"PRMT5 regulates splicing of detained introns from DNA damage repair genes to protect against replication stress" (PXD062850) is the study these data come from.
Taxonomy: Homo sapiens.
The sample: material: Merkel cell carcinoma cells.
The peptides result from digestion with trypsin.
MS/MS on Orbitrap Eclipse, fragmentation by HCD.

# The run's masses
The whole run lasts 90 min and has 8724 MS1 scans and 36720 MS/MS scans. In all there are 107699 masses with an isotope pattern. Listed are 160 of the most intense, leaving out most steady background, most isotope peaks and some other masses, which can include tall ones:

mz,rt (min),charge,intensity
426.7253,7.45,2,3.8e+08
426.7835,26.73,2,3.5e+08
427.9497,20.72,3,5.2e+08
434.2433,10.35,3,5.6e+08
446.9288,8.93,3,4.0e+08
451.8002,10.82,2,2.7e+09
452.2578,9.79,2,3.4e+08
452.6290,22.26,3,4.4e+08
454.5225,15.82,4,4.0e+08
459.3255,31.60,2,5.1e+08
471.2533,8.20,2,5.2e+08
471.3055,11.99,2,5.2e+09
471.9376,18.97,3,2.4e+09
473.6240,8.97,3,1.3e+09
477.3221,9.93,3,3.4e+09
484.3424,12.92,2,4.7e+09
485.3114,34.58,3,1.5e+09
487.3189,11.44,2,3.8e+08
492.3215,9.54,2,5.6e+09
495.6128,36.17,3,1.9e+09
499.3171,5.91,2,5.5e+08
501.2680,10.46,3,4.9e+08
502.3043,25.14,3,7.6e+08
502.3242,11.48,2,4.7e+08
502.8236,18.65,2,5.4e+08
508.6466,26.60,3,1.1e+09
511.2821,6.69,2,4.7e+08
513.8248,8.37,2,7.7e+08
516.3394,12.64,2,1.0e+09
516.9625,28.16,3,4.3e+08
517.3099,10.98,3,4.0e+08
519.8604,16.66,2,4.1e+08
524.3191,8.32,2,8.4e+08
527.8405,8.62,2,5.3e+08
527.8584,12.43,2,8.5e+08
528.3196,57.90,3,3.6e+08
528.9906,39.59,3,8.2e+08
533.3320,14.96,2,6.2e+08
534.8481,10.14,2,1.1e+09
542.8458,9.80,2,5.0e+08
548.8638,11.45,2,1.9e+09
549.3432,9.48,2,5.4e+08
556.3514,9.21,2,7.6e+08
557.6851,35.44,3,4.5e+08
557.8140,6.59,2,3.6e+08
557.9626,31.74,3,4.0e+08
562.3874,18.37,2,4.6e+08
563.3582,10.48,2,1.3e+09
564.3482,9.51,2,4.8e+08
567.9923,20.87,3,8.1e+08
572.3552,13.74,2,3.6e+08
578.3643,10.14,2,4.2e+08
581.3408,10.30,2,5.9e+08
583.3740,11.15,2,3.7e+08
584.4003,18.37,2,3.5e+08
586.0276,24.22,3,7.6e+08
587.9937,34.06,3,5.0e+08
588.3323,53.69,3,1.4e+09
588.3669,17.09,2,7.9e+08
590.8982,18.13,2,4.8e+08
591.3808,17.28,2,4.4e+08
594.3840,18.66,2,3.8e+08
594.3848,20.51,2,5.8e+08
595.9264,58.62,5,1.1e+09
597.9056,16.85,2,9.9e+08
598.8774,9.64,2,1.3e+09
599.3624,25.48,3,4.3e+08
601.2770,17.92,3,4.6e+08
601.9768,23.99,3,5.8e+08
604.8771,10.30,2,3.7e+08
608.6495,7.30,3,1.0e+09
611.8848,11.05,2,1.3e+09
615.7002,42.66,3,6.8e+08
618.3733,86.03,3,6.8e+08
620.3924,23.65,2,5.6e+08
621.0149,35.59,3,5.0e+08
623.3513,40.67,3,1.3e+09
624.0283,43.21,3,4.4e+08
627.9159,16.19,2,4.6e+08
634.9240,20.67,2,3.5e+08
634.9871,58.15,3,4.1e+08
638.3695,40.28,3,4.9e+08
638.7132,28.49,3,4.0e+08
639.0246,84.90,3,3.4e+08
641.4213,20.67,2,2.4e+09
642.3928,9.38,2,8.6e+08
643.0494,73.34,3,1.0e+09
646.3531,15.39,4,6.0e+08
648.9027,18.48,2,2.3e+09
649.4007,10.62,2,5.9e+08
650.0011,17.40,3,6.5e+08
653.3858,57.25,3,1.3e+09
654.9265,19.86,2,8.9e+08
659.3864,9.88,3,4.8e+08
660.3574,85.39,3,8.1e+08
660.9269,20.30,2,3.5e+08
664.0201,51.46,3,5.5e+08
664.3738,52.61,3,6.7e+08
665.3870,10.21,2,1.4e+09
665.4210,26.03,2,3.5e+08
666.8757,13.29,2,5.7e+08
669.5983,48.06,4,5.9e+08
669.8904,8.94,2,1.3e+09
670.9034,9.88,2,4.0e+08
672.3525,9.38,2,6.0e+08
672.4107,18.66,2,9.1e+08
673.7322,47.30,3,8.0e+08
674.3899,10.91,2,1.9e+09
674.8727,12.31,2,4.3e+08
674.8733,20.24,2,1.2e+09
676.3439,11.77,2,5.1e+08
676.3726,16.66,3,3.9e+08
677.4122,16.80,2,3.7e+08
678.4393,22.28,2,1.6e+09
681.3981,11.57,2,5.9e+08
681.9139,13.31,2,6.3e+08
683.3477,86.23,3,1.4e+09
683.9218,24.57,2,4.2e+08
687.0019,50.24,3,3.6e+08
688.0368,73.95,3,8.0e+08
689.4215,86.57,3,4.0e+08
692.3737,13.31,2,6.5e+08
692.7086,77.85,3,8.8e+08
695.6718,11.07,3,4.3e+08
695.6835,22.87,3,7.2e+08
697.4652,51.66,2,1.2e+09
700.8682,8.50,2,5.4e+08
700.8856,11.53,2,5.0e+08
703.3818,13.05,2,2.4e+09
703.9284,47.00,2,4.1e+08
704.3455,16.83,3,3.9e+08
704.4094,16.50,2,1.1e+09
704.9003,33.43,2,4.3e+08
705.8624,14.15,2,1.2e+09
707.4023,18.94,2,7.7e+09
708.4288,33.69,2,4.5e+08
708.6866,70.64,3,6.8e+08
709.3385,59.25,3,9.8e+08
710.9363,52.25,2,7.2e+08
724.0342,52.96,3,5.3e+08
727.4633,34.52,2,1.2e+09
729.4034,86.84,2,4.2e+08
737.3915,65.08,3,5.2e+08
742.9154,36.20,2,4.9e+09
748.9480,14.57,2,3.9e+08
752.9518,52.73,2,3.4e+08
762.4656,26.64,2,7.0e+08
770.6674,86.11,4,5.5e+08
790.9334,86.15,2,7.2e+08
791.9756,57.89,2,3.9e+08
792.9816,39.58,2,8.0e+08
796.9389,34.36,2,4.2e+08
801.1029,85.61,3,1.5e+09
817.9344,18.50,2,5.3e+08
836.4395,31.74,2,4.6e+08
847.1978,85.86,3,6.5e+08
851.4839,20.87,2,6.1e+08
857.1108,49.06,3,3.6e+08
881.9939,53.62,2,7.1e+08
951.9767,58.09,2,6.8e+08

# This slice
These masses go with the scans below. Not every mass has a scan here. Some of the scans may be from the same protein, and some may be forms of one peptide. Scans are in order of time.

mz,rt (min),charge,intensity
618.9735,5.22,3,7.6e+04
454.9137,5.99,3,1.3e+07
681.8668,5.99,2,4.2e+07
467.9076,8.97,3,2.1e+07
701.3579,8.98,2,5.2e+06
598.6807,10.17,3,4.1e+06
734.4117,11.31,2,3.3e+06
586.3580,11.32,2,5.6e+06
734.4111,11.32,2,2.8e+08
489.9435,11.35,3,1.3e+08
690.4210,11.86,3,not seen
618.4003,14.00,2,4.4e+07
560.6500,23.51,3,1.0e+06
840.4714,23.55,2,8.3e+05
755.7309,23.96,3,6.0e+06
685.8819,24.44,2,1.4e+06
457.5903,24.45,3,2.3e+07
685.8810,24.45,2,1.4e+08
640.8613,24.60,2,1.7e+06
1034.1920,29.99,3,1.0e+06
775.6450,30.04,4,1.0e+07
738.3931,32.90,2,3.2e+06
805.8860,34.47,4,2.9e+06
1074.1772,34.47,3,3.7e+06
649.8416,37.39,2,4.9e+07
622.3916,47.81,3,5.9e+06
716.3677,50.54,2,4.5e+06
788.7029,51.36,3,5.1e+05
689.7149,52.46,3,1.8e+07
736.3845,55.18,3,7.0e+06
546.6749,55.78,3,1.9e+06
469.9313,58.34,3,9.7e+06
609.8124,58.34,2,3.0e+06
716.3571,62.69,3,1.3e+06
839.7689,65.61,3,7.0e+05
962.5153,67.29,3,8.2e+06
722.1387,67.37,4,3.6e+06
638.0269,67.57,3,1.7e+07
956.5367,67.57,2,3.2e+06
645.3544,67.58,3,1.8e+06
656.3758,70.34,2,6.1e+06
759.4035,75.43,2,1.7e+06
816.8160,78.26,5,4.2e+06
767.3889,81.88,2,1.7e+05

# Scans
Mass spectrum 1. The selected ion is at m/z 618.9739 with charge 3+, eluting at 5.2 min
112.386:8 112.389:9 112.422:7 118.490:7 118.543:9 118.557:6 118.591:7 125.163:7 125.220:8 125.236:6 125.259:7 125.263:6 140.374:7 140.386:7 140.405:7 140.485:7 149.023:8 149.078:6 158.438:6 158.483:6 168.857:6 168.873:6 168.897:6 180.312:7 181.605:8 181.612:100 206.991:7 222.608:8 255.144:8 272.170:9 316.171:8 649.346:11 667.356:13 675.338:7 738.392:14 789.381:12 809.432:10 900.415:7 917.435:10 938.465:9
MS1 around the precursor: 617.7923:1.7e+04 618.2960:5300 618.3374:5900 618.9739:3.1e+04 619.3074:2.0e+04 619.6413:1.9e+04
Peptide: (tmtpro)-STSSAAEQNSNTTPR, probability 0.99
Interpreted peaks:
272.170: y2
675.338: y6
789.381: y7
917.435: y8
667.356: b4
738.392: b5
809.432: b6
938.465: b7
255.144: y2-NH3
900.415: y8-NH3
649.346: b4-H2O

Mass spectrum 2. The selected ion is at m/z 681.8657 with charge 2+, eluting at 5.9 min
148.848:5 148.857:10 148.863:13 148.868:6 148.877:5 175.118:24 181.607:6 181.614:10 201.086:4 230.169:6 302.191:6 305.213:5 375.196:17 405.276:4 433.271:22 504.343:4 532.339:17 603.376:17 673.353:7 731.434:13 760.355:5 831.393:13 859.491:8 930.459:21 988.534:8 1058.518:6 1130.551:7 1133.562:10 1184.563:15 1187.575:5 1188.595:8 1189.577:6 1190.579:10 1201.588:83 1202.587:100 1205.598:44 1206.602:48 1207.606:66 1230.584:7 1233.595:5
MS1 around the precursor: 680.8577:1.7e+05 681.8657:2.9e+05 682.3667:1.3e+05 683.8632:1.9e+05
Peptide: (tmtpro)-QVAQQEAER, probability 0.99
Interpreted peaks:
175.118: y1
375.196: y3
760.355: y6
831.393: y7
930.459: y8
433.271: b1
532.339: b2
603.376: b3
731.434: b4
859.491: b5
988.534: b6
405.276: a1
504.343: a2
673.353: precursor-NH3²⁺
305.213: cleaved tag

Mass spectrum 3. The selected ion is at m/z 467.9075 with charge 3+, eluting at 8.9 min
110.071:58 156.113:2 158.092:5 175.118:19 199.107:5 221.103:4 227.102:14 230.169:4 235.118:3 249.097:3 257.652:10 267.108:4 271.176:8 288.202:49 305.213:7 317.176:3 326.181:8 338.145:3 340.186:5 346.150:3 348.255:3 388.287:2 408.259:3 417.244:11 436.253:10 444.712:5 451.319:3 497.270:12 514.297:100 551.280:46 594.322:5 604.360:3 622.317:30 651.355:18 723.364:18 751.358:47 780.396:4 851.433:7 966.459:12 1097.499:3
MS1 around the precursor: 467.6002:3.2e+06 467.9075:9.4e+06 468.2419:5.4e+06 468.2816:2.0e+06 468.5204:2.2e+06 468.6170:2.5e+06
Peptide: (tmtpro)-MDAEHPELR, probability 0.99
Interpreted peaks:
175.118: y1
288.202: y2
417.244: y3
514.297: y4
257.652: y4²⁺
651.355: y5
326.181: y5²⁺
780.396: y6
851.433: y7
966.459: y8
436.253: b1
551.280: b2
622.317: b3
751.358: b4
444.712: b5²⁺
158.092: y1-NH3
271.176: y2-NH3
497.270: y4-NH3
317.176: y5-H2O²⁺
408.259: a1
594.322: a3
723.364: a4
199.107: internal-PE-CO
227.102: internal-PE
235.118: internal-HP
249.097: internal-EH-H2O
267.108: internal-EH
338.145: internal-AEH
340.186: internal-PEL
110.071: Imm-H
305.213: cleaved tag

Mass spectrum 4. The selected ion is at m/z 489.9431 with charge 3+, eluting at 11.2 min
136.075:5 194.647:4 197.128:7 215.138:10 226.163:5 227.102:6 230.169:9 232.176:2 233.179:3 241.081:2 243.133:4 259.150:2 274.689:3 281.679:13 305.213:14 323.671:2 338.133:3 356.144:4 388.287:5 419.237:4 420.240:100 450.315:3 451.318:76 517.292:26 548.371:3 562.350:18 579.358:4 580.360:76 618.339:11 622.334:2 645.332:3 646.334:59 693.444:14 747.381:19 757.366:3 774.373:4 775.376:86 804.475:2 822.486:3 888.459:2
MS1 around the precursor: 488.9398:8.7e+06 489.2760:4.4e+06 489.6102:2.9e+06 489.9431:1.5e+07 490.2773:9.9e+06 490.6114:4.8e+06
Peptide: (tmtpro)-DPEEIEK(tmtpro), probability 0.90 / (tmtpro)-DPEELEK(tmtpro), probability 0.05
Interpreted peaks under the best match:
451.318: y1
226.163: y1²⁺
580.360: y2
693.444: y3
822.486: y4
420.240: b1
517.292: b2
646.334: b3
775.376: b4
888.459: b5
562.350: y2-H2O
281.679: y2-H2O²⁺
804.475: y4-H2O
757.366: b4-H2O
618.339: a3
747.381: a4
215.138: internal-EI-CO
227.102: internal-PE
243.133: internal-EI
338.133: internal-PEE-H2O
356.144: internal-PEE
305.213: cleaved tag

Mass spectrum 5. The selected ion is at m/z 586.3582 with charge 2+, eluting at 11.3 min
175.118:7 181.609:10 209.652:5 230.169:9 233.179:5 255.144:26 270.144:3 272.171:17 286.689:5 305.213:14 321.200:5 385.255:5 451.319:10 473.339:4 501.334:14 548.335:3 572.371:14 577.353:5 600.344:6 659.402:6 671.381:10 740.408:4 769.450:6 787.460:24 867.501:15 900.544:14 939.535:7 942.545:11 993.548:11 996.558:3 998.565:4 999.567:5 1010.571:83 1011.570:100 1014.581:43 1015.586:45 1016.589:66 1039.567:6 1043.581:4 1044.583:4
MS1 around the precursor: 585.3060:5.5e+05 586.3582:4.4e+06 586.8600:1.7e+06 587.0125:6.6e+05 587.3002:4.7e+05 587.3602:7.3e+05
Peptide: (tmtpro)-PVASQLPR, probability 0.99
Interpreted peaks:
175.118: y1
272.171: y2
385.255: y3
600.344: y5
671.381: y6
501.334: b2
572.371: b3
659.402: b4
787.460: b5
900.544: b6
255.144: y2-NH3
769.450: b5-H2O
473.339: a2
577.353: precursor-H2O²⁺
305.213: cleaved tag

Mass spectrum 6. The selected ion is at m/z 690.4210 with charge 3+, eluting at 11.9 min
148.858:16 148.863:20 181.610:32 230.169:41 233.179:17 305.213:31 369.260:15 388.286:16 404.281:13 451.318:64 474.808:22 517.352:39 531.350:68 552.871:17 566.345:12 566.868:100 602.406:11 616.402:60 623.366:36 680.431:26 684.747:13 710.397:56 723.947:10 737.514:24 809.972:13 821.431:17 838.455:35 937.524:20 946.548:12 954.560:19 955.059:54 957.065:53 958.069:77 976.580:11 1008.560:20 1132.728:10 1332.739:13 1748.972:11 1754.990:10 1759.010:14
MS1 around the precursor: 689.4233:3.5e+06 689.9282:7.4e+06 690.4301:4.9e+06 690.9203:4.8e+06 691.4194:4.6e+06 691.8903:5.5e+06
Peptide: (tmtpro)-K(tmtpro)GPGLAVQSGDK(tmtpro), probability 0.99
Interpreted peaks:
451.318: y1
566.345: y2
623.366: y3
710.397: y4
838.455: y5
937.524: y6
1008.560: y7
1332.739: y11
737.514: b1
369.260: b1²⁺
474.808: b4²⁺
531.350: b5²⁺
1132.728: b6
566.868: b6²⁺
616.402: b7²⁺
680.431: b8²⁺
723.947: b9²⁺
809.972: b11²⁺
821.431: y5-NH3
684.747: precursor-NH3³⁺
305.213: cleaved tag

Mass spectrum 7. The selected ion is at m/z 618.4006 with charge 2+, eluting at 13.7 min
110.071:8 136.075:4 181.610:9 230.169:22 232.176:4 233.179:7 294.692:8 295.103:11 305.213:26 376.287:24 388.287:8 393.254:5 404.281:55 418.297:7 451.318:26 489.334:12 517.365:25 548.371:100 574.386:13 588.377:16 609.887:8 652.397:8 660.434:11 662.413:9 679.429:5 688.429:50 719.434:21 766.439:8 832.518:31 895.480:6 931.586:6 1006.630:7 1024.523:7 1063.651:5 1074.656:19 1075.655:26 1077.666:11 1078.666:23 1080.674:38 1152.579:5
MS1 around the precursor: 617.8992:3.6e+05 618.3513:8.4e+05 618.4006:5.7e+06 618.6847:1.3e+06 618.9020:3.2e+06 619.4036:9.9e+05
Peptide: (tmtpro)-VGGLGPK(tmtpro), probability 0.50 / (tmtpro)-VGLGGPK(tmtpro), probability 0.15
Interpreted peaks under the best match:
451.318: y1
548.371: y2
832.518: y6
404.281: b1
688.429: b5
376.287: a1
660.434: a5
609.887: precursor-NH3²⁺
305.213: cleaved tag
Probably mixed in: (tmtpro)-LAYNEEQIHK(tmtpro) (3+, m/z 618.35): b2 489.334, y2 588.377, b3 652.397, b4 766.439, b5 895.480, b6 1024.523, b7 1152.579

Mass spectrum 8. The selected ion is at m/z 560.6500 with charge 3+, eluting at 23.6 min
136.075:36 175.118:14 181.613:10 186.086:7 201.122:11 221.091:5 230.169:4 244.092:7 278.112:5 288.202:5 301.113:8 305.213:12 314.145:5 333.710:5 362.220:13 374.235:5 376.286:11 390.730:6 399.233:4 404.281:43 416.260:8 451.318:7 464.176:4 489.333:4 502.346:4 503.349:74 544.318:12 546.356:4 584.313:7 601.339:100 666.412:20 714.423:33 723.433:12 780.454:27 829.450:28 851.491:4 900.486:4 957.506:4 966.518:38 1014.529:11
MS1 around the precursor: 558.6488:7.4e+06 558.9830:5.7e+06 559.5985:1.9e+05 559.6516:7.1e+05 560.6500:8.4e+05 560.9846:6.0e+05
Peptide: (tmtpro)-VVYGGADIGQQIR, probability 0.99
Interpreted peaks:
175.118: y1
288.202: y2
416.260: y3
544.318: y4
601.339: y5
714.423: y6
829.450: y7
900.486: y8
957.506: y9
1014.529: y10
404.281: b1
503.349: b2
666.412: b3
723.433: b4
780.454: b5
851.491: b6
966.518: b7
399.233: y3-NH3
584.313: y5-NH3
376.286: a1
186.086: internal-GQ
221.091: internal-YG
244.092: internal-GAD
278.112: internal-YGG
301.113: internal-GGAD
314.145: internal-GQQ
136.075: Imm-Y
305.213: cleaved tag

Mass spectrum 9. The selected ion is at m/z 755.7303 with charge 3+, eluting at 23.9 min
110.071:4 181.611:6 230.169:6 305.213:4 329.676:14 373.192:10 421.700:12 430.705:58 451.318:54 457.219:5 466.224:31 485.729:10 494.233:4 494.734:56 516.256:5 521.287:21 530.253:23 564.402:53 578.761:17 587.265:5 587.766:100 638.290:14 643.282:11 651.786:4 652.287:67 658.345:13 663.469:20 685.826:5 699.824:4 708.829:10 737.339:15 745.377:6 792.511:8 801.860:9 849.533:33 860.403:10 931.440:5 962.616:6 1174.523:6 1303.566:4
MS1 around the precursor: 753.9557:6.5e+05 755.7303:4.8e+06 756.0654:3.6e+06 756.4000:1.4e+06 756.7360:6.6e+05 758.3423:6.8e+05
Peptide: (tmtpro)-TDHSDAGADELGEVIK(tmtpro), probability 0.99
Interpreted peaks:
451.318: y1
564.402: y2
663.469: y3
792.511: y4
849.533: y5
962.616: y6
521.287: b2
658.345: b3
329.676: b3²⁺
745.377: b4
373.192: b4²⁺
860.403: b5
430.705: b5²⁺
931.440: b6
466.224: b6²⁺
494.734: b7²⁺
530.253: b8²⁺
1174.523: b9
587.766: b9²⁺
1303.566: b10
652.287: b10²⁺
708.829: b11²⁺
737.339: b12²⁺
801.860: b13²⁺
421.700: b5-H2O²⁺
457.219: b6-H2O²⁺
485.729: b7-H2O²⁺
578.761: b9-H2O²⁺
643.282: b10-H2O²⁺
699.824: b11-H2O²⁺
110.071: Imm-H
305.213: cleaved tag

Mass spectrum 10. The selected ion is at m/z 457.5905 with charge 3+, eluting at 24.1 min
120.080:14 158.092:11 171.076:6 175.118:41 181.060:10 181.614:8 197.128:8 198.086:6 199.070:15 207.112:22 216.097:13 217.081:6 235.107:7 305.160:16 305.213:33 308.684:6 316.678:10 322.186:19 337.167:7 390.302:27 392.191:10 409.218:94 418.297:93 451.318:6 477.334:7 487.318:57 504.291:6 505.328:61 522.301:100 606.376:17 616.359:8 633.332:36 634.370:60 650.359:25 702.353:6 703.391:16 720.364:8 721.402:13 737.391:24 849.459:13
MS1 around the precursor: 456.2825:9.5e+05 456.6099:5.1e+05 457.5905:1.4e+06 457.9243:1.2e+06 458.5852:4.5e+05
Peptide: (tmtpro)-LSESQLSFR, probability 0.99
Interpreted peaks:
175.118: y1
322.186: y2
409.218: y3
522.301: y4
650.359: y5
737.391: y6
418.297: b1
505.328: b2
634.370: b3
721.402: b4
849.459: b5
158.092: y1-NH3
305.160: y2-NH3
392.191: y3-NH3
504.291: y4-H2O
633.332: y5-NH3
316.678: y5-H2O²⁺
720.364: y6-NH3
487.318: b2-H2O
616.359: b3-H2O
703.391: b4-H2O
390.302: a1
477.334: a2
606.376: a3
198.086: internal-SQ-H2O
199.070: internal-SE-H2O
207.112: internal-SF-CO
216.097: internal-SQ
217.081: internal-SE
235.107: internal-SF
120.080: Imm-F
305.213: cleaved tag

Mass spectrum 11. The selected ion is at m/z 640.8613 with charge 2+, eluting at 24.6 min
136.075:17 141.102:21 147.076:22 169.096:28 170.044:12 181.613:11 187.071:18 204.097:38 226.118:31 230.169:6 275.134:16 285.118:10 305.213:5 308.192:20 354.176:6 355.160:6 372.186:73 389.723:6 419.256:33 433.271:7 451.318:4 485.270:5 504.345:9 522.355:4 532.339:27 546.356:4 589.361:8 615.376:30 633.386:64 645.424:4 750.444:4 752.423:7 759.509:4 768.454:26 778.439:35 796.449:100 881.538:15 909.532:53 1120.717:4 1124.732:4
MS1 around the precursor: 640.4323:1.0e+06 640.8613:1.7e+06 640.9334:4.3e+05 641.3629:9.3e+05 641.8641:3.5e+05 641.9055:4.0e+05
Peptide: (tmtpro)-NITYLPAGQ, probability 0.99
Interpreted peaks:
147.076: y1
204.097: y2
275.134: y3
372.186: y4
485.270: y5
419.256: b1
532.339: b2
633.386: b3
796.449: b4
909.532: b5
187.071: y2-NH3
354.176: y4-H2O
355.160: y4-NH3
615.376: b3-H2O
778.439: b4-H2O
504.345: a2
768.454: a4
881.538: a5
141.102: internal-PA-CO
169.096: internal-PA
226.118: internal-PAG
136.075: Imm-Y
305.213: cleaved tag

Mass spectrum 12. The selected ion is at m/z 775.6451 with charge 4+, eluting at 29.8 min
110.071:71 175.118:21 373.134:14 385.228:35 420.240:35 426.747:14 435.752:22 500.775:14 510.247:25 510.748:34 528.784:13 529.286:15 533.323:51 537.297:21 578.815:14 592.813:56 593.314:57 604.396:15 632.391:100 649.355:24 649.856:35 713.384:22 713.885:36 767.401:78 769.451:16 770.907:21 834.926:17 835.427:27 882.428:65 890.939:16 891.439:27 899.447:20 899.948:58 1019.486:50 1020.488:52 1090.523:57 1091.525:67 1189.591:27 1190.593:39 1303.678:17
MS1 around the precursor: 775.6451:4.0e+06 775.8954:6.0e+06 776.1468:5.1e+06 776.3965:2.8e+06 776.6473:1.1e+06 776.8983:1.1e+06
Peptide: (tmtpro)-DLVHTEGQLQNEEIVAHDGSATYLR, probability 0.99
Interpreted peaks:
175.118: y1
767.401: y7
882.428: y8
1019.486: y9
510.247: y9²⁺
1090.523: y10
1189.591: y11
420.240: b1
533.323: b2
632.391: b3
769.451: b4
385.228: b4²⁺
435.752: b5²⁺
528.784: b7²⁺
592.813: b8²⁺
649.355: b9²⁺
713.384: b10²⁺
834.926: b12²⁺
899.447: b13²⁺
426.747: b5-H2O²⁺
890.939: b13-NH3²⁺
604.396: a3
373.134: internal-NEE
110.071: Imm-H
529.286: b7²⁺ M+1
593.314: b8²⁺ M+1
649.856: b9²⁺ M+1
713.885: b10²⁺ M+1
835.427: b12²⁺ M+1
891.439: b13-NH3²⁺ M+1
1020.488: y9 M+1
1091.525: y10 M+1
1190.593: y11 M+1

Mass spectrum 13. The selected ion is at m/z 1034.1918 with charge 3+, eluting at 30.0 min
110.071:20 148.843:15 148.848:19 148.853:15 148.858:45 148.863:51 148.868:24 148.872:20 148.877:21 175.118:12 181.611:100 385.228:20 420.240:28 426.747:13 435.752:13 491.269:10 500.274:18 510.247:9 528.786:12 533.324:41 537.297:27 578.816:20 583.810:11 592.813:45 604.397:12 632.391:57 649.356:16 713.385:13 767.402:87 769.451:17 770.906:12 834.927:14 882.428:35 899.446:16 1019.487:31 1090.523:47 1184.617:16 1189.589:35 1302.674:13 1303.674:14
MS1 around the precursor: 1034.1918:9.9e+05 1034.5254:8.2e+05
Peptide: (tmtpro)-DLVHTEGQLQNEEIVAHDGSATYLR picked at isotope +1, probability 0.99
Interpreted peaks:
175.118: y1
767.402: y7
882.428: y8
1019.487: y9
510.247: y9²⁺
1090.523: y10
1189.589: y11
1302.674: y12
420.240: b1
533.324: b2
632.391: b3
769.451: b4
385.228: b4²⁺
435.752: b5²⁺
500.274: b6²⁺
528.786: b7²⁺
1184.617: b8
592.813: b8²⁺
649.356: b9²⁺
713.385: b10²⁺
834.927: b12²⁺
899.446: b13²⁺
426.747: b5-H2O²⁺
491.269: b6-H2O²⁺
583.810: b8-H2O²⁺
604.397: a3
110.071: Imm-H
1303.674: y12 M+1

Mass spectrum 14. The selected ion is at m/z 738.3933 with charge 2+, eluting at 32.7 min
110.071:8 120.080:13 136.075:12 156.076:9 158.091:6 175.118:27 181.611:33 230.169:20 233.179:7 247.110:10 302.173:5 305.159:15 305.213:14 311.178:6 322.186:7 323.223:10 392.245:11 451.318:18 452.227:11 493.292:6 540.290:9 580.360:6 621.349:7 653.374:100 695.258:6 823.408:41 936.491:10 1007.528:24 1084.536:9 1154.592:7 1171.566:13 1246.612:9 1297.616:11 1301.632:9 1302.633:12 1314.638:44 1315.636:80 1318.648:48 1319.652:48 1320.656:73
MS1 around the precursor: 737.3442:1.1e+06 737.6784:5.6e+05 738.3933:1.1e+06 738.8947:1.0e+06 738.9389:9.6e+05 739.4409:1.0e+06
Peptide: (tmtpro)-STQSDLAFFR, probability 0.99
Interpreted peaks:
175.118: y1
322.186: y2
540.290: y4
653.374: y5
1084.536: y9
392.245: b1
493.292: b2
621.349: b3
823.408: b5
936.491: b6
1007.528: b7
1154.592: b8
158.091: y1-NH3
305.159: y2-NH3
452.227: y3-NH3
120.080: Imm-F
305.213: cleaved tag

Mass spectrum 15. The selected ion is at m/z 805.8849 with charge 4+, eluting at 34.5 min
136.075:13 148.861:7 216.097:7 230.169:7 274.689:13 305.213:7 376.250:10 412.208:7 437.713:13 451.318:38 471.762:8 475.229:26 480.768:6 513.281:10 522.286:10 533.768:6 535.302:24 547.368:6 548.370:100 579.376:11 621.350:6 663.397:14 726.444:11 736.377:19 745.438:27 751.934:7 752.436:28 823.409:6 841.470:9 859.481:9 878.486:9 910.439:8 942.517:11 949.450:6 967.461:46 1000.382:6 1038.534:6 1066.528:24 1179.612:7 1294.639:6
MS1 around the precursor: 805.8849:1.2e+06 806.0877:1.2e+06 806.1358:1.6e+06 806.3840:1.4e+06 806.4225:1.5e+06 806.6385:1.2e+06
Peptide: (tmtpro)-ATGSDSSGVIDLTMDDEESGASQDPK(tmtpro), probability 0.99
Interpreted peaks:
451.318: y1
548.370: y2
274.689: y2²⁺
663.397: y3
878.486: y5
376.250: b1
621.350: b4
736.377: b5
823.409: b6
910.439: b7
967.461: b8
1066.528: b9
1179.612: b10
1294.639: b11
949.450: b8-H2O
1038.534: a9
216.097: internal-SQ
305.213: cleaved tag

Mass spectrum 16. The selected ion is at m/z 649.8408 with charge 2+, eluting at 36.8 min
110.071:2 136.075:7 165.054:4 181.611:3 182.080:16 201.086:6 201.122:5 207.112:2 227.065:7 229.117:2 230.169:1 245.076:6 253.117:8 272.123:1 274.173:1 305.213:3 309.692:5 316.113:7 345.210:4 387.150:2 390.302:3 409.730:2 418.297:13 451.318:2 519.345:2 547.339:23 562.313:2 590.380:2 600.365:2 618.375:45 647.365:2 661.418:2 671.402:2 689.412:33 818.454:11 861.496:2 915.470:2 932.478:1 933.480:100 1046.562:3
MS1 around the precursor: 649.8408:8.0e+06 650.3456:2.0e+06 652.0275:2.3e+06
Peptide: (tmtpro)-LEAAEDIAY, probability 0.99
Interpreted peaks:
182.080: y1
253.117: y2
418.297: b1
547.339: b2
618.375: b3
689.412: b4
818.454: b5
933.480: b6
1046.562: b7
600.365: b3-H2O
671.402: b4-H2O
915.470: b6-H2O
390.302: a1
519.345: a2
590.380: a3
661.418: a4
201.086: internal-EA
201.122: internal-DI-CO
227.065: internal-ED-H2O
229.117: internal-DI
245.076: internal-ED
272.123: internal-EAA
316.113: internal-AED
387.150: internal-AAED
136.075: Imm-Y
305.213: cleaved tag

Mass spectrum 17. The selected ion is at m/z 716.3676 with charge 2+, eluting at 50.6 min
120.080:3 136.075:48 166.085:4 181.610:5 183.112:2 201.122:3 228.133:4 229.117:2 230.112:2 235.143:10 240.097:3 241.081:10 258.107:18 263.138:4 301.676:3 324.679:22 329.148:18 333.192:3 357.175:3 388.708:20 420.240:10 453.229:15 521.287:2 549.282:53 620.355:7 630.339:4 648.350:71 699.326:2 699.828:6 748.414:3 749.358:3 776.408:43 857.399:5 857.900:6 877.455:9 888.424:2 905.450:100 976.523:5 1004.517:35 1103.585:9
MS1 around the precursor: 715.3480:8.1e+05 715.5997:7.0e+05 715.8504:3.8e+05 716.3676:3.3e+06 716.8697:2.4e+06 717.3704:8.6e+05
Peptide: (tmtpro)-DEVQEVVYF, probability 0.99
Interpreted peaks:
166.085: y1
329.148: y2
420.240: b1
549.282: b2
648.350: b3
776.408: b4
905.450: b5
1004.517: b6
1103.585: b7
630.339: b3-H2O
888.424: b5-NH3
521.287: a2
620.355: a3
748.414: a4
877.455: a5
976.523: a6
201.122: internal-EV-CO
228.133: internal-VQ
229.117: internal-EV
230.112: internal-QE-CO
235.143: internal-VY-CO
240.097: internal-QE-H2O
258.107: internal-QE
263.138: internal-VY
357.175: internal-EVQ
120.080: Imm-F
136.075: Imm-Y

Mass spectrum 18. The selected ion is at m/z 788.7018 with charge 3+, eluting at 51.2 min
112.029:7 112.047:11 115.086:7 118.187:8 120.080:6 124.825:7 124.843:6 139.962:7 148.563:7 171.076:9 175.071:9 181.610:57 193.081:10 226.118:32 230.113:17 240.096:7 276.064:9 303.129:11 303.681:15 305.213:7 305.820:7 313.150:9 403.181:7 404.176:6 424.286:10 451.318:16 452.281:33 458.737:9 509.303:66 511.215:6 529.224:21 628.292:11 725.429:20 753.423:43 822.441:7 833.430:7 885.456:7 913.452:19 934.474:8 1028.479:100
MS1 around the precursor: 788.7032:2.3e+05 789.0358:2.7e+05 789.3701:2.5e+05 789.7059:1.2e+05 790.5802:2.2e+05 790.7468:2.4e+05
Peptide: (tmtpro)-FGPFC(cam)DPQSTDVISSTQSS, probability 0.90
Interpreted peaks:
193.081: y2
452.281: b1
509.303: b2
753.423: b4
913.452: b5
1028.479: b6
175.071: y2-H2O
303.129: y3-H2O
404.176: y4-H2O
424.286: a1
725.429: a4
885.456: a5
226.118: internal-PQ
230.113: internal-TQ
276.064: internal-C(cam)D
313.150: internal-PQS
403.181: internal-STDV
529.224: internal-PQSTD
628.292: internal-PQSTDV
120.080: Imm-F
305.213: cleaved tag

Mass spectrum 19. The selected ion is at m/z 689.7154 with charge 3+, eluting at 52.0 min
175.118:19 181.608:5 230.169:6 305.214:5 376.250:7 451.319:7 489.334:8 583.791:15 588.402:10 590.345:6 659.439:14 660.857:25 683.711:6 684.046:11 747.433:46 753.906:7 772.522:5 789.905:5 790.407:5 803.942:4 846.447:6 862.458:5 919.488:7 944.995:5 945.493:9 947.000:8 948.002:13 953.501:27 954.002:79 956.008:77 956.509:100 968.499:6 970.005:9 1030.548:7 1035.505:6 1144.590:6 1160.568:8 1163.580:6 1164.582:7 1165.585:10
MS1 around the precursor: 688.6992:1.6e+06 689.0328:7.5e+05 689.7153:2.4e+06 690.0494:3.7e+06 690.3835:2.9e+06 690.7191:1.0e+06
Peptide: (tmtpro)-AIVAIENPADVSVISSR, carrying a sodium ion in place of a proton (+21.982 Da) at an undetermined site, probability 0.90
Interpreted peaks:
175.118: y1
747.433: y7
862.458: y8
1030.548: y10
1144.590: y11
789.905: y15²⁺
846.447: y16²⁺
376.250: b1
489.334: b2
588.402: b3
659.439: b4
772.522: b5
683.711: precursor-H2O³⁺
684.046: precursor-NH3³⁺
305.214: cleaved tag
790.407: y15²⁺ M+1

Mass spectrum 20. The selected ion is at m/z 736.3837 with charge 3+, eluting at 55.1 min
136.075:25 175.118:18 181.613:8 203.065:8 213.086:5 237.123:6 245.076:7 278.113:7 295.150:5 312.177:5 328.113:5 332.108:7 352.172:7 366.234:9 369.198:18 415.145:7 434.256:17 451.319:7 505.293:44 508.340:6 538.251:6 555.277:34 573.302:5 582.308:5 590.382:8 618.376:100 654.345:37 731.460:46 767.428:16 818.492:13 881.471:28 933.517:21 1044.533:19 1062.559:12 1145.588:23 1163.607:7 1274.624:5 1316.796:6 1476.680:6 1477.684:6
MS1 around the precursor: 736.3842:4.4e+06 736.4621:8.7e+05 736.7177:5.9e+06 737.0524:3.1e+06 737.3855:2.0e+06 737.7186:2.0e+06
Peptide: (tmtpro)-EALISDETYNIVWGHR, probability 0.99
Interpreted peaks:
175.118: y1
312.177: y2
369.198: y3
555.277: y4
654.345: y5
767.428: y6
881.471: y7
1044.533: y8
1145.588: y9
1274.624: y10
1476.680: y12
434.256: b1
505.293: b2
618.376: b3
731.460: b4
818.492: b5
933.517: b6
1062.559: b7
1163.607: b8
295.150: y2-NH3
352.172: y3-NH3
538.251: y4-NH3
590.382: a3
203.065: internal-SD
245.076: internal-DE
278.113: internal-YN
332.108: internal-SDE
136.075: Imm-Y
1477.684: y12 M+1

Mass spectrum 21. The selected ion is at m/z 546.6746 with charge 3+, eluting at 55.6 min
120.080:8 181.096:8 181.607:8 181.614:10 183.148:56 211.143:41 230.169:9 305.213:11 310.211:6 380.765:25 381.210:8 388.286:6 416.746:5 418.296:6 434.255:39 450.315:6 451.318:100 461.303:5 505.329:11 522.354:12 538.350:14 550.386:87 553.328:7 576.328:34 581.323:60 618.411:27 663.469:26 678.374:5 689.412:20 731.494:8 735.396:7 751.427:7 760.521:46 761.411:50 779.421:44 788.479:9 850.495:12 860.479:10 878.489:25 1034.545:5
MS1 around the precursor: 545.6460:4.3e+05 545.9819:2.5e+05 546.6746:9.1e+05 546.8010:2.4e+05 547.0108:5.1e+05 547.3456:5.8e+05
Peptide: (tmtpro)-EFPTVPLVK(tmtpro), probability 0.99
Interpreted peaks:
451.318: y1
550.386: y2
663.469: y3
760.521: y4
380.765: y4²⁺
434.255: b1
581.323: b2
678.374: b3
779.421: b4
878.489: b5
761.411: b4-H2O
860.479: b5-H2O
553.328: a2
751.427: a4
850.495: a5
183.148: internal-PL-CO
211.143: internal-PL
310.211: internal-VPL
120.080: Imm-F
305.213: cleaved tag

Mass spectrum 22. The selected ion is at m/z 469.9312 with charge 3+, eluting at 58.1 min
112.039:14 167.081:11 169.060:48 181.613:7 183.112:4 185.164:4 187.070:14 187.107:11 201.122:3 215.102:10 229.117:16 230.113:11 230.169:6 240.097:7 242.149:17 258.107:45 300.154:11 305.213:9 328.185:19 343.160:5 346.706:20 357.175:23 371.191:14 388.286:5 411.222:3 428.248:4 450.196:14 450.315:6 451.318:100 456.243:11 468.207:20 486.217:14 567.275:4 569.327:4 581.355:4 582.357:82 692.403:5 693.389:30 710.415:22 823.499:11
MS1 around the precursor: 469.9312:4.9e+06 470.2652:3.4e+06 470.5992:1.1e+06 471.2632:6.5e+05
Peptide: (ac)-SGALDVLQMK(tmtpro), probability 0.99
Interpreted peaks:
451.318: y1
582.357: y2
710.415: y3
823.499: y4
187.070: b2
258.107: b3
371.191: b4
486.217: b5
692.403: y3-H2O
693.389: y3-NH3
169.060: b2-H2O
240.097: b3-H2O
468.207: b5-H2O
567.275: b6-H2O
230.113: a3
187.107: internal-DV-CO
201.122: internal-LD-CO
215.102: internal-DV
229.117: internal-LD
242.149: internal-LQ
300.154: internal-ALD
328.185: internal-LDV
357.175: internal-GALD
456.243: internal-DVLQ
305.213: cleaved tag

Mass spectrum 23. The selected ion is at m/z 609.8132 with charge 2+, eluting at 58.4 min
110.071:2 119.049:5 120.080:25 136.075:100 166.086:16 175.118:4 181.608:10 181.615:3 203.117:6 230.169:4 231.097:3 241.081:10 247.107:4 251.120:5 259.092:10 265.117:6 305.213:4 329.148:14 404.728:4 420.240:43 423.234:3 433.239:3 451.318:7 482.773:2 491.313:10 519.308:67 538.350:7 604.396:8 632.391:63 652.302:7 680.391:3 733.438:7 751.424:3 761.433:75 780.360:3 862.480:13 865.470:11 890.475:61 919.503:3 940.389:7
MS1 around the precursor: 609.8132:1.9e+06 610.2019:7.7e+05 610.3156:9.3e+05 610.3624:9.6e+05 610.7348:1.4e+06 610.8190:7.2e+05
Peptide: (tmtpro)-DVIEEYF, probability 0.99
Interpreted peaks:
166.086: y1
329.148: y2
420.240: b1
519.308: b2
632.391: b3
761.433: b4
890.475: b5
491.313: a2
604.396: a3
733.438: a4
862.480: a5
231.097: internal-EE-CO
241.081: internal-EE-H2O
259.092: internal-EE
120.080: Imm-F
136.075: Imm-Y
305.213: cleaved tag

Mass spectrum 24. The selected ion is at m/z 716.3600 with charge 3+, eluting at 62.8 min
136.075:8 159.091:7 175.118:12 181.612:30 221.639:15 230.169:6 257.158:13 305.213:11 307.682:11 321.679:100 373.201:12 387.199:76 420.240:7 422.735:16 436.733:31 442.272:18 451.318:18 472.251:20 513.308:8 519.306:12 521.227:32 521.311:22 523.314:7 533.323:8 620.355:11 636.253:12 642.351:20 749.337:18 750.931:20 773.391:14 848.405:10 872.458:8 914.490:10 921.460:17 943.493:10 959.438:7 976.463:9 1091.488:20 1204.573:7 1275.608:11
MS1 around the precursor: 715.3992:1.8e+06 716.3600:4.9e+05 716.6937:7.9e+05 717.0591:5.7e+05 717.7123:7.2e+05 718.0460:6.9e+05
Peptide: (tmtpro)-HAEMVAIDQVLDWC(cam)R, probability 0.99
Interpreted peaks:
175.118: y1
521.227: y3
636.253: y4
749.337: y5
848.405: y6
976.463: y7
1091.488: y8
1204.573: y9
1275.608: y10
442.272: b1
221.639: b1²⁺
513.308: b2
257.158: b2²⁺
642.351: b3
321.679: b3²⁺
773.391: b4
387.199: b4²⁺
872.458: b5
436.733: b5²⁺
943.493: b6
472.251: b6²⁺
959.438: y7-NH3
159.091: Imm-W
305.213: cleaved tag

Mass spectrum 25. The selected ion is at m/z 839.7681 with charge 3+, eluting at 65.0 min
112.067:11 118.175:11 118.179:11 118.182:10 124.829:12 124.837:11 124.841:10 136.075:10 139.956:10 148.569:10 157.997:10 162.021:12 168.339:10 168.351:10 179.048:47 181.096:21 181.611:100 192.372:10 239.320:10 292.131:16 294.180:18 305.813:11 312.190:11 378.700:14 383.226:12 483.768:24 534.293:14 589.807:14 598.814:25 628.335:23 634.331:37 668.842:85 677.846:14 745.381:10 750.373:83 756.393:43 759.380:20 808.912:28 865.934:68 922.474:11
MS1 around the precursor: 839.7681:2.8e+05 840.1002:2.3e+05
Peptide: (tmtpro)-ADHQPLTEASYVNLPTIALC(cam), probability 0.99
Interpreted peaks:
179.048: y1
292.131: y2
628.335: b3
756.393: b4
378.700: b4²⁺
483.768: b6²⁺
534.293: b7²⁺
598.814: b8²⁺
634.331: b9²⁺
677.846: b10²⁺
759.380: b11²⁺
808.912: b12²⁺
865.934: b13²⁺
922.474: b14²⁺
589.807: b8-H2O²⁺
668.842: b10-H2O²⁺
750.373: b11-H2O²⁺
294.180: internal-PLT-H2O
312.190: internal-PLT
383.226: internal-PTIA
136.075: Imm-Y

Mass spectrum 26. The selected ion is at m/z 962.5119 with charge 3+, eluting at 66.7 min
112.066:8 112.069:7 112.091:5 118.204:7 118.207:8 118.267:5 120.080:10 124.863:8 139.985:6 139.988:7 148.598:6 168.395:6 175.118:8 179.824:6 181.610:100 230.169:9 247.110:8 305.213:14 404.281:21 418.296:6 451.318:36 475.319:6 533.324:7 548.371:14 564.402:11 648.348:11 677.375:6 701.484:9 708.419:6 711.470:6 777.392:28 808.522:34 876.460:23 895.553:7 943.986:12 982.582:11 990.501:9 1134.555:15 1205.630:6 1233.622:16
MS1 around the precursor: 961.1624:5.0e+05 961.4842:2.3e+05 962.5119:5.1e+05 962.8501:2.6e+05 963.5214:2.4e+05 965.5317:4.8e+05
Peptide: (tmtpro)-VEDEVNSGVGQDGSLLSSPFLK(tmtpro), probability 0.99
Interpreted peaks:
451.318: y1
564.402: y2
711.470: y3
808.522: y4
895.553: y5
982.582: y6
404.281: b1
533.324: b2
648.348: b3
777.392: b4
876.460: b5
990.501: b6
1134.555: b8
1233.622: b9
1205.630: a9
120.080: Imm-F
305.213: cleaved tag

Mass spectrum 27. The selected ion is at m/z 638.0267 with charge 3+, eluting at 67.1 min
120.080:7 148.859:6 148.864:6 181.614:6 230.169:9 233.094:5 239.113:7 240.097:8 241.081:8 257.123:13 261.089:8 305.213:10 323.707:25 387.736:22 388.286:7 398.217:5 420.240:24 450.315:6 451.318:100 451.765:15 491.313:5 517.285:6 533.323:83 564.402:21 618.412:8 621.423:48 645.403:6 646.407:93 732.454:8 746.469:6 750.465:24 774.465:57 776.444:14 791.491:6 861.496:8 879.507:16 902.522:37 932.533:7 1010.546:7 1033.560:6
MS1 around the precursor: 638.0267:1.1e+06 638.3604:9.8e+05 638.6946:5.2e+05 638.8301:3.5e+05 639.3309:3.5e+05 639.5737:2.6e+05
Peptide: (tmtpro)-DLLQQMEEGLK(tmtpro), probability 0.99
Interpreted peaks:
451.318: y1
564.402: y2
621.423: y3
750.465: y4
879.507: y5
1010.546: y6
420.240: b1
533.323: b2
646.407: b3
774.465: b4
902.522: b5
1033.560: b6
732.454: y4-H2O
861.496: y5-H2O
618.412: a3
746.469: a4
233.094: internal-ME-CO
257.123: internal-QQ
261.089: internal-ME
305.213: cleaved tag

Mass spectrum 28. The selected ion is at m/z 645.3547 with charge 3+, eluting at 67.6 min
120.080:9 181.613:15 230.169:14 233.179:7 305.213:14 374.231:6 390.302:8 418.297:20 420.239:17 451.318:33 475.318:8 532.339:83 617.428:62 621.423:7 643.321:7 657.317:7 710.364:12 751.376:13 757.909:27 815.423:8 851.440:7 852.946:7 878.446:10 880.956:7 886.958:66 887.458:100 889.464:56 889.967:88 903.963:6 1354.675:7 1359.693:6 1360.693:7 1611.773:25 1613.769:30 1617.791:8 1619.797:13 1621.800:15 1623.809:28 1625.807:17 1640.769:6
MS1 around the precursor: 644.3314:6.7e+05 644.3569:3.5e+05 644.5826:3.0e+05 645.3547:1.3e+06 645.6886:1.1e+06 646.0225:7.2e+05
Peptide: unidentified

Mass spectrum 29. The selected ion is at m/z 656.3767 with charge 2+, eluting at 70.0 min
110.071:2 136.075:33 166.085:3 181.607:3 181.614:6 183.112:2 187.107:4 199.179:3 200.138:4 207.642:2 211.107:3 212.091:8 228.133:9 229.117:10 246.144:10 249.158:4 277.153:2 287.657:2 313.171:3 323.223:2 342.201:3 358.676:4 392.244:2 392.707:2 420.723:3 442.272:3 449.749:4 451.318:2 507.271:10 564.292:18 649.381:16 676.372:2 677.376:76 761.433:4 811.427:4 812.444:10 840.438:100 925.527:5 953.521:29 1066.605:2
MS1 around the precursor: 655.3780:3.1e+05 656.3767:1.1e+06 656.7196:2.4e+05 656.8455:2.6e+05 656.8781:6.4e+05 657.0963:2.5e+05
Peptide: (tmtpro)-SDGIYIINL, probability 0.99
Interpreted peaks:
246.144: y2
392.244: b1
507.271: b2
564.292: b3
677.376: b4
840.438: b5
953.521: b6
1066.605: b7
228.133: y2-H2O
229.117: y2-NH3
342.201: y3-NH3
649.381: a4
812.444: a5
925.527: a6
249.158: internal-IY-CO
277.153: internal-IY
136.075: Imm-Y

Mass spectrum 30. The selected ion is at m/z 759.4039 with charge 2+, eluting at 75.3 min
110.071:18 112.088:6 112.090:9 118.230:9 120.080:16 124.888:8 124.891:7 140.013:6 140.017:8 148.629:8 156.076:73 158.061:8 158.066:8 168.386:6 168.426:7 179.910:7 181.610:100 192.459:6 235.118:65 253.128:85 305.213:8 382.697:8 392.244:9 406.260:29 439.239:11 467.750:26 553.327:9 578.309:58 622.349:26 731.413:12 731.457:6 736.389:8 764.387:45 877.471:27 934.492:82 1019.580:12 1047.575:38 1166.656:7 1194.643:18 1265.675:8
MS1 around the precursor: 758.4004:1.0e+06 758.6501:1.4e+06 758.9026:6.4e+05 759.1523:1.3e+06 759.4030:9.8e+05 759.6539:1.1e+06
Peptide: (tmtpro)-SADWLGLFAPH, probability 0.99
Interpreted peaks:
156.076: y1
253.128: y2
392.244: b1
578.309: b3
764.387: b4
877.471: b5
934.492: b6
1047.575: b7
1194.643: b8
1265.675: b9
235.118: y2-H2O
736.389: a4
1019.580: a7
1166.656: a8
110.071: Imm-H
120.080: Imm-F
305.213: cleaved tag

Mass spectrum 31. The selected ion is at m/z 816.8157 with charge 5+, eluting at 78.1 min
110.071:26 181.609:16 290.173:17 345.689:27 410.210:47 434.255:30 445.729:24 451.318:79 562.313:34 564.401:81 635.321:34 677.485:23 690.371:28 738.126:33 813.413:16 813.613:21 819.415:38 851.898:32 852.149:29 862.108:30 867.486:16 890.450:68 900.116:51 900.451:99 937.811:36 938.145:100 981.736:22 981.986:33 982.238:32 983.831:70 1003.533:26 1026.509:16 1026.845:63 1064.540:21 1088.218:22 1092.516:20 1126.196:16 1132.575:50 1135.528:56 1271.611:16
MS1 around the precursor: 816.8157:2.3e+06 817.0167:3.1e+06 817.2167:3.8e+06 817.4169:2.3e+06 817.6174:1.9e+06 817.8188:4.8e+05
Peptide: (tmtpro)-EQQEAIEHIDEVQNEIDRLNEQASEEILK(tmtpro) + a sodium ion in place of a proton (+21.982 Da) (site open), probability 0.40
Interpreted peaks:
451.318: y1
564.401: y2
677.485: y3
867.486: y12²⁺
900.116: y20³⁺
937.811: y21³⁺
1026.509: y23³⁺
434.255: b1
562.313: b2
690.371: b3
819.415: b4
890.450: b5
1003.533: b6
1132.575: b7
635.321: b8²⁺
813.413: precursor-NH3⁵⁺
110.071: Imm-H
813.613: precursor-NH3⁵⁺ M+1
900.451: y20³⁺ M+1
938.145: y21³⁺ M+1

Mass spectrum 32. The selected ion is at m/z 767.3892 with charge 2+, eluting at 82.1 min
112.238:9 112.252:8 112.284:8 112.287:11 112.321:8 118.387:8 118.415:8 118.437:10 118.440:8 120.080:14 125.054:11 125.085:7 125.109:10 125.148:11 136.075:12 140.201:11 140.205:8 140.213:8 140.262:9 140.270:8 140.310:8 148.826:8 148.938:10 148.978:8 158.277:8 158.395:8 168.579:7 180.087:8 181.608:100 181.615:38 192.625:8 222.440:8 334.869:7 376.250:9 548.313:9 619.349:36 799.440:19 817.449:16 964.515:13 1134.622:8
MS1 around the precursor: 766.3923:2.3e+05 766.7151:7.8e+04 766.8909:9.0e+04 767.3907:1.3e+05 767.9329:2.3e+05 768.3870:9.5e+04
Peptide: (tmtpro)-GWAPTFLGYSM, probability 0.99
Interpreted peaks:
548.313: b2
619.349: b3
817.449: b5
964.515: b6
1134.622: b8
799.440: b5-H2O
120.080: Imm-F
136.075: Imm-Y

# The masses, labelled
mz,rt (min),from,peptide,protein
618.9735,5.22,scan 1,(tmtpro)-STSSAAEQNSNTTPR,ATF7IP
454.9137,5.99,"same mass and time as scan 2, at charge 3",(tmtpro)-QVAQQEAER,PHB1
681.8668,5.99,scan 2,(tmtpro)-QVAQQEAER,PHB1
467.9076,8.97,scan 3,(tmtpro)-MDAEHPELR,SCRN1
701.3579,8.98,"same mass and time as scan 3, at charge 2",(tmtpro)-MDAEHPELR,SCRN1
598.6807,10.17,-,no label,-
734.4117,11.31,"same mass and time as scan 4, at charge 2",(tmtpro)-DPEEIEK(tmtpro),RPSA (or a close relative)
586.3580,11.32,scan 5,(tmtpro)-PVASQLPR,PHB1
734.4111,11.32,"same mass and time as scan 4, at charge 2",(tmtpro)-DPEEIEK(tmtpro),RPSA (or a close relative)
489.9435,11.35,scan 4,(tmtpro)-DPEEIEK(tmtpro),RPSA (or a close relative)
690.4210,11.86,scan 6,(tmtpro)-K(tmtpro)GPGLAVQSGDK(tmtpro),RBM14
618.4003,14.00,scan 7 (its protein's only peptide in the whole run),(tmtpro)-VGGLGPK(tmtpro) (only a guess),"TUBGCP6, if the peptide is right (rests on one peptide)"
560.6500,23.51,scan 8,(tmtpro)-VVYGGADIGQQIR,DDX3X (or a close relative)
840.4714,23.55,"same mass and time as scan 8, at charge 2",(tmtpro)-VVYGGADIGQQIR,DDX3X (or a close relative)
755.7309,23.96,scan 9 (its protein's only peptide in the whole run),(tmtpro)-TDHSDAGADELGEVIK(tmtpro),SET (or a close relative) (rests on one peptide)
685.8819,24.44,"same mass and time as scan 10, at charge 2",(tmtpro)-LSESQLSFR,RBM14
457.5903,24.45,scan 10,(tmtpro)-LSESQLSFR,RBM14
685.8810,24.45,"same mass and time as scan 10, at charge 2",(tmtpro)-LSESQLSFR,RBM14
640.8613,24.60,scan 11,(tmtpro)-NITYLPAGQ,PHB1
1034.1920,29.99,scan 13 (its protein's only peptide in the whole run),(tmtpro)-DLVHTEGQLQNEEIVAHDGSATYLR picked at isotope +1,IFT25 (rests on one peptide)
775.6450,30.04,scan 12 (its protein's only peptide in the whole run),(tmtpro)-DLVHTEGQLQNEEIVAHDGSATYLR,IFT25 (rests on one peptide)
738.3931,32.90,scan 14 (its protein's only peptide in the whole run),(tmtpro)-STQSDLAFFR,THAP12 (rests on one peptide)
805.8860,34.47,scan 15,(tmtpro)-ATGSDSSGVIDLTMDDEESGASQDPK(tmtpro),ATF7IP
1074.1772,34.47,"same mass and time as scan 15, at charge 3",(tmtpro)-ATGSDSSGVIDLTMDDEESGASQDPK(tmtpro),ATF7IP
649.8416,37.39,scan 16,(tmtpro)-LEAAEDIAY,PHB1
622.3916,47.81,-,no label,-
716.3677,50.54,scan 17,(tmtpro)-DEVQEVVYF,SCRN1 (or a close relative)
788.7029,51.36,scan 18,(tmtpro)-FGPFC(cam)DPQSTDVISSTQSS,ATF7IP
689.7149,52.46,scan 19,(tmtpro)-AIVAIENPADVSVISSR with a sodium ion in place of a proton (+21.982 Da); the site is not settled,RPSA (or a close relative)
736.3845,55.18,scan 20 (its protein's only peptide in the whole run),(tmtpro)-EALISDETYNIVWGHR,TMEM68 (rests on one peptide)
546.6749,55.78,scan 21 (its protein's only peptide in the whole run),(tmtpro)-EFPTVPLVK(tmtpro),UGP2 (rests on one peptide)
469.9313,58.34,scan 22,(ac)-SGALDVLQMK(tmtpro),RPSA (or a close relative)
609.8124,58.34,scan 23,(tmtpro)-DVIEEYF,RPS12
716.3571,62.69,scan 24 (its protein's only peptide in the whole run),(tmtpro)-HAEMVAIDQVLDWC(cam)R,ADAT2 (rests on one peptide)
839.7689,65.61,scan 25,(tmtpro)-ADHQPLTEASYVNLPTIALC(cam),RPSA (or a close relative)
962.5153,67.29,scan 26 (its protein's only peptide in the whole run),(tmtpro)-VEDEVNSGVGQDGSLLSSPFLK(tmtpro),SLC35A4 (rests on one peptide)
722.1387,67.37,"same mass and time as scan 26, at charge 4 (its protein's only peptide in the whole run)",(tmtpro)-VEDEVNSGVGQDGSLLSSPFLK(tmtpro),SLC35A4 (rests on one peptide)
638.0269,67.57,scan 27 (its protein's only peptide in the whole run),(tmtpro)-DLLQQMEEGLK(tmtpro),LANCL2 (rests on one peptide)
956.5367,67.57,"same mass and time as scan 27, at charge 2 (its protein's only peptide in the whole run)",(tmtpro)-DLLQQMEEGLK(tmtpro),LANCL2 (rests on one peptide)
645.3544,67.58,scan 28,no label,-
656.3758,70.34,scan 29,(tmtpro)-SDGIYIINL,RPSA (or a close relative)
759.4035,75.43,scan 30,(tmtpro)-SADWLGLFAPH,NUDT19
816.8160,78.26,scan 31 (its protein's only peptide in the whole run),"(tmtpro)-EQQEAIEHIDEVQNEIDRLNEQASEEILK(tmtpro), carrying a sodium ion in place of a proton (+21.982 Da) at an undetermined site (only a guess)","SET (or a close relative), if the peptide is right (rests on one peptide)"
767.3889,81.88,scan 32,(tmtpro)-GWAPTFLGYSM,SLC25A3

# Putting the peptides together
- Scans 1, 15 and 18: 3 peptides of Activating transcription factor 7-interacting protein 1 (ATF7IP, Q6VMQ6). These scans cover residues 917-931, 958-983 and 1252-1270 of its 1270 residues.
- Scans 2, 5, 11 and 16: 4 peptides of Prohibitin 1 (PHB1, P35232). These scans cover residues 98-105, 187-195, 241-249 and 256-264 of its 272 residues.
- Scans 3 and 17: 2 peptides of Secernin-1 (SCRN1, Q12765). These scans cover residues 33-41 and 197-205 of its 414 residues. 1 of the peptides could also come from a close relative.
- Scans 4, 19, 22, 25 and 29: 5 peptides of Small ribosomal subunit protein uS2 (RPSA, P08865). These scans cover residues 2-11, 43-51, 64-80, 129-148 and 206-212 of its 295 residues. Each could also come from a close relative.
- Scans 6 and 10: 2 peptides of RNA-binding protein 14 (RBM14, Q96PK6). These scans cover residues 153-164 and 617-625 of its 669 residues.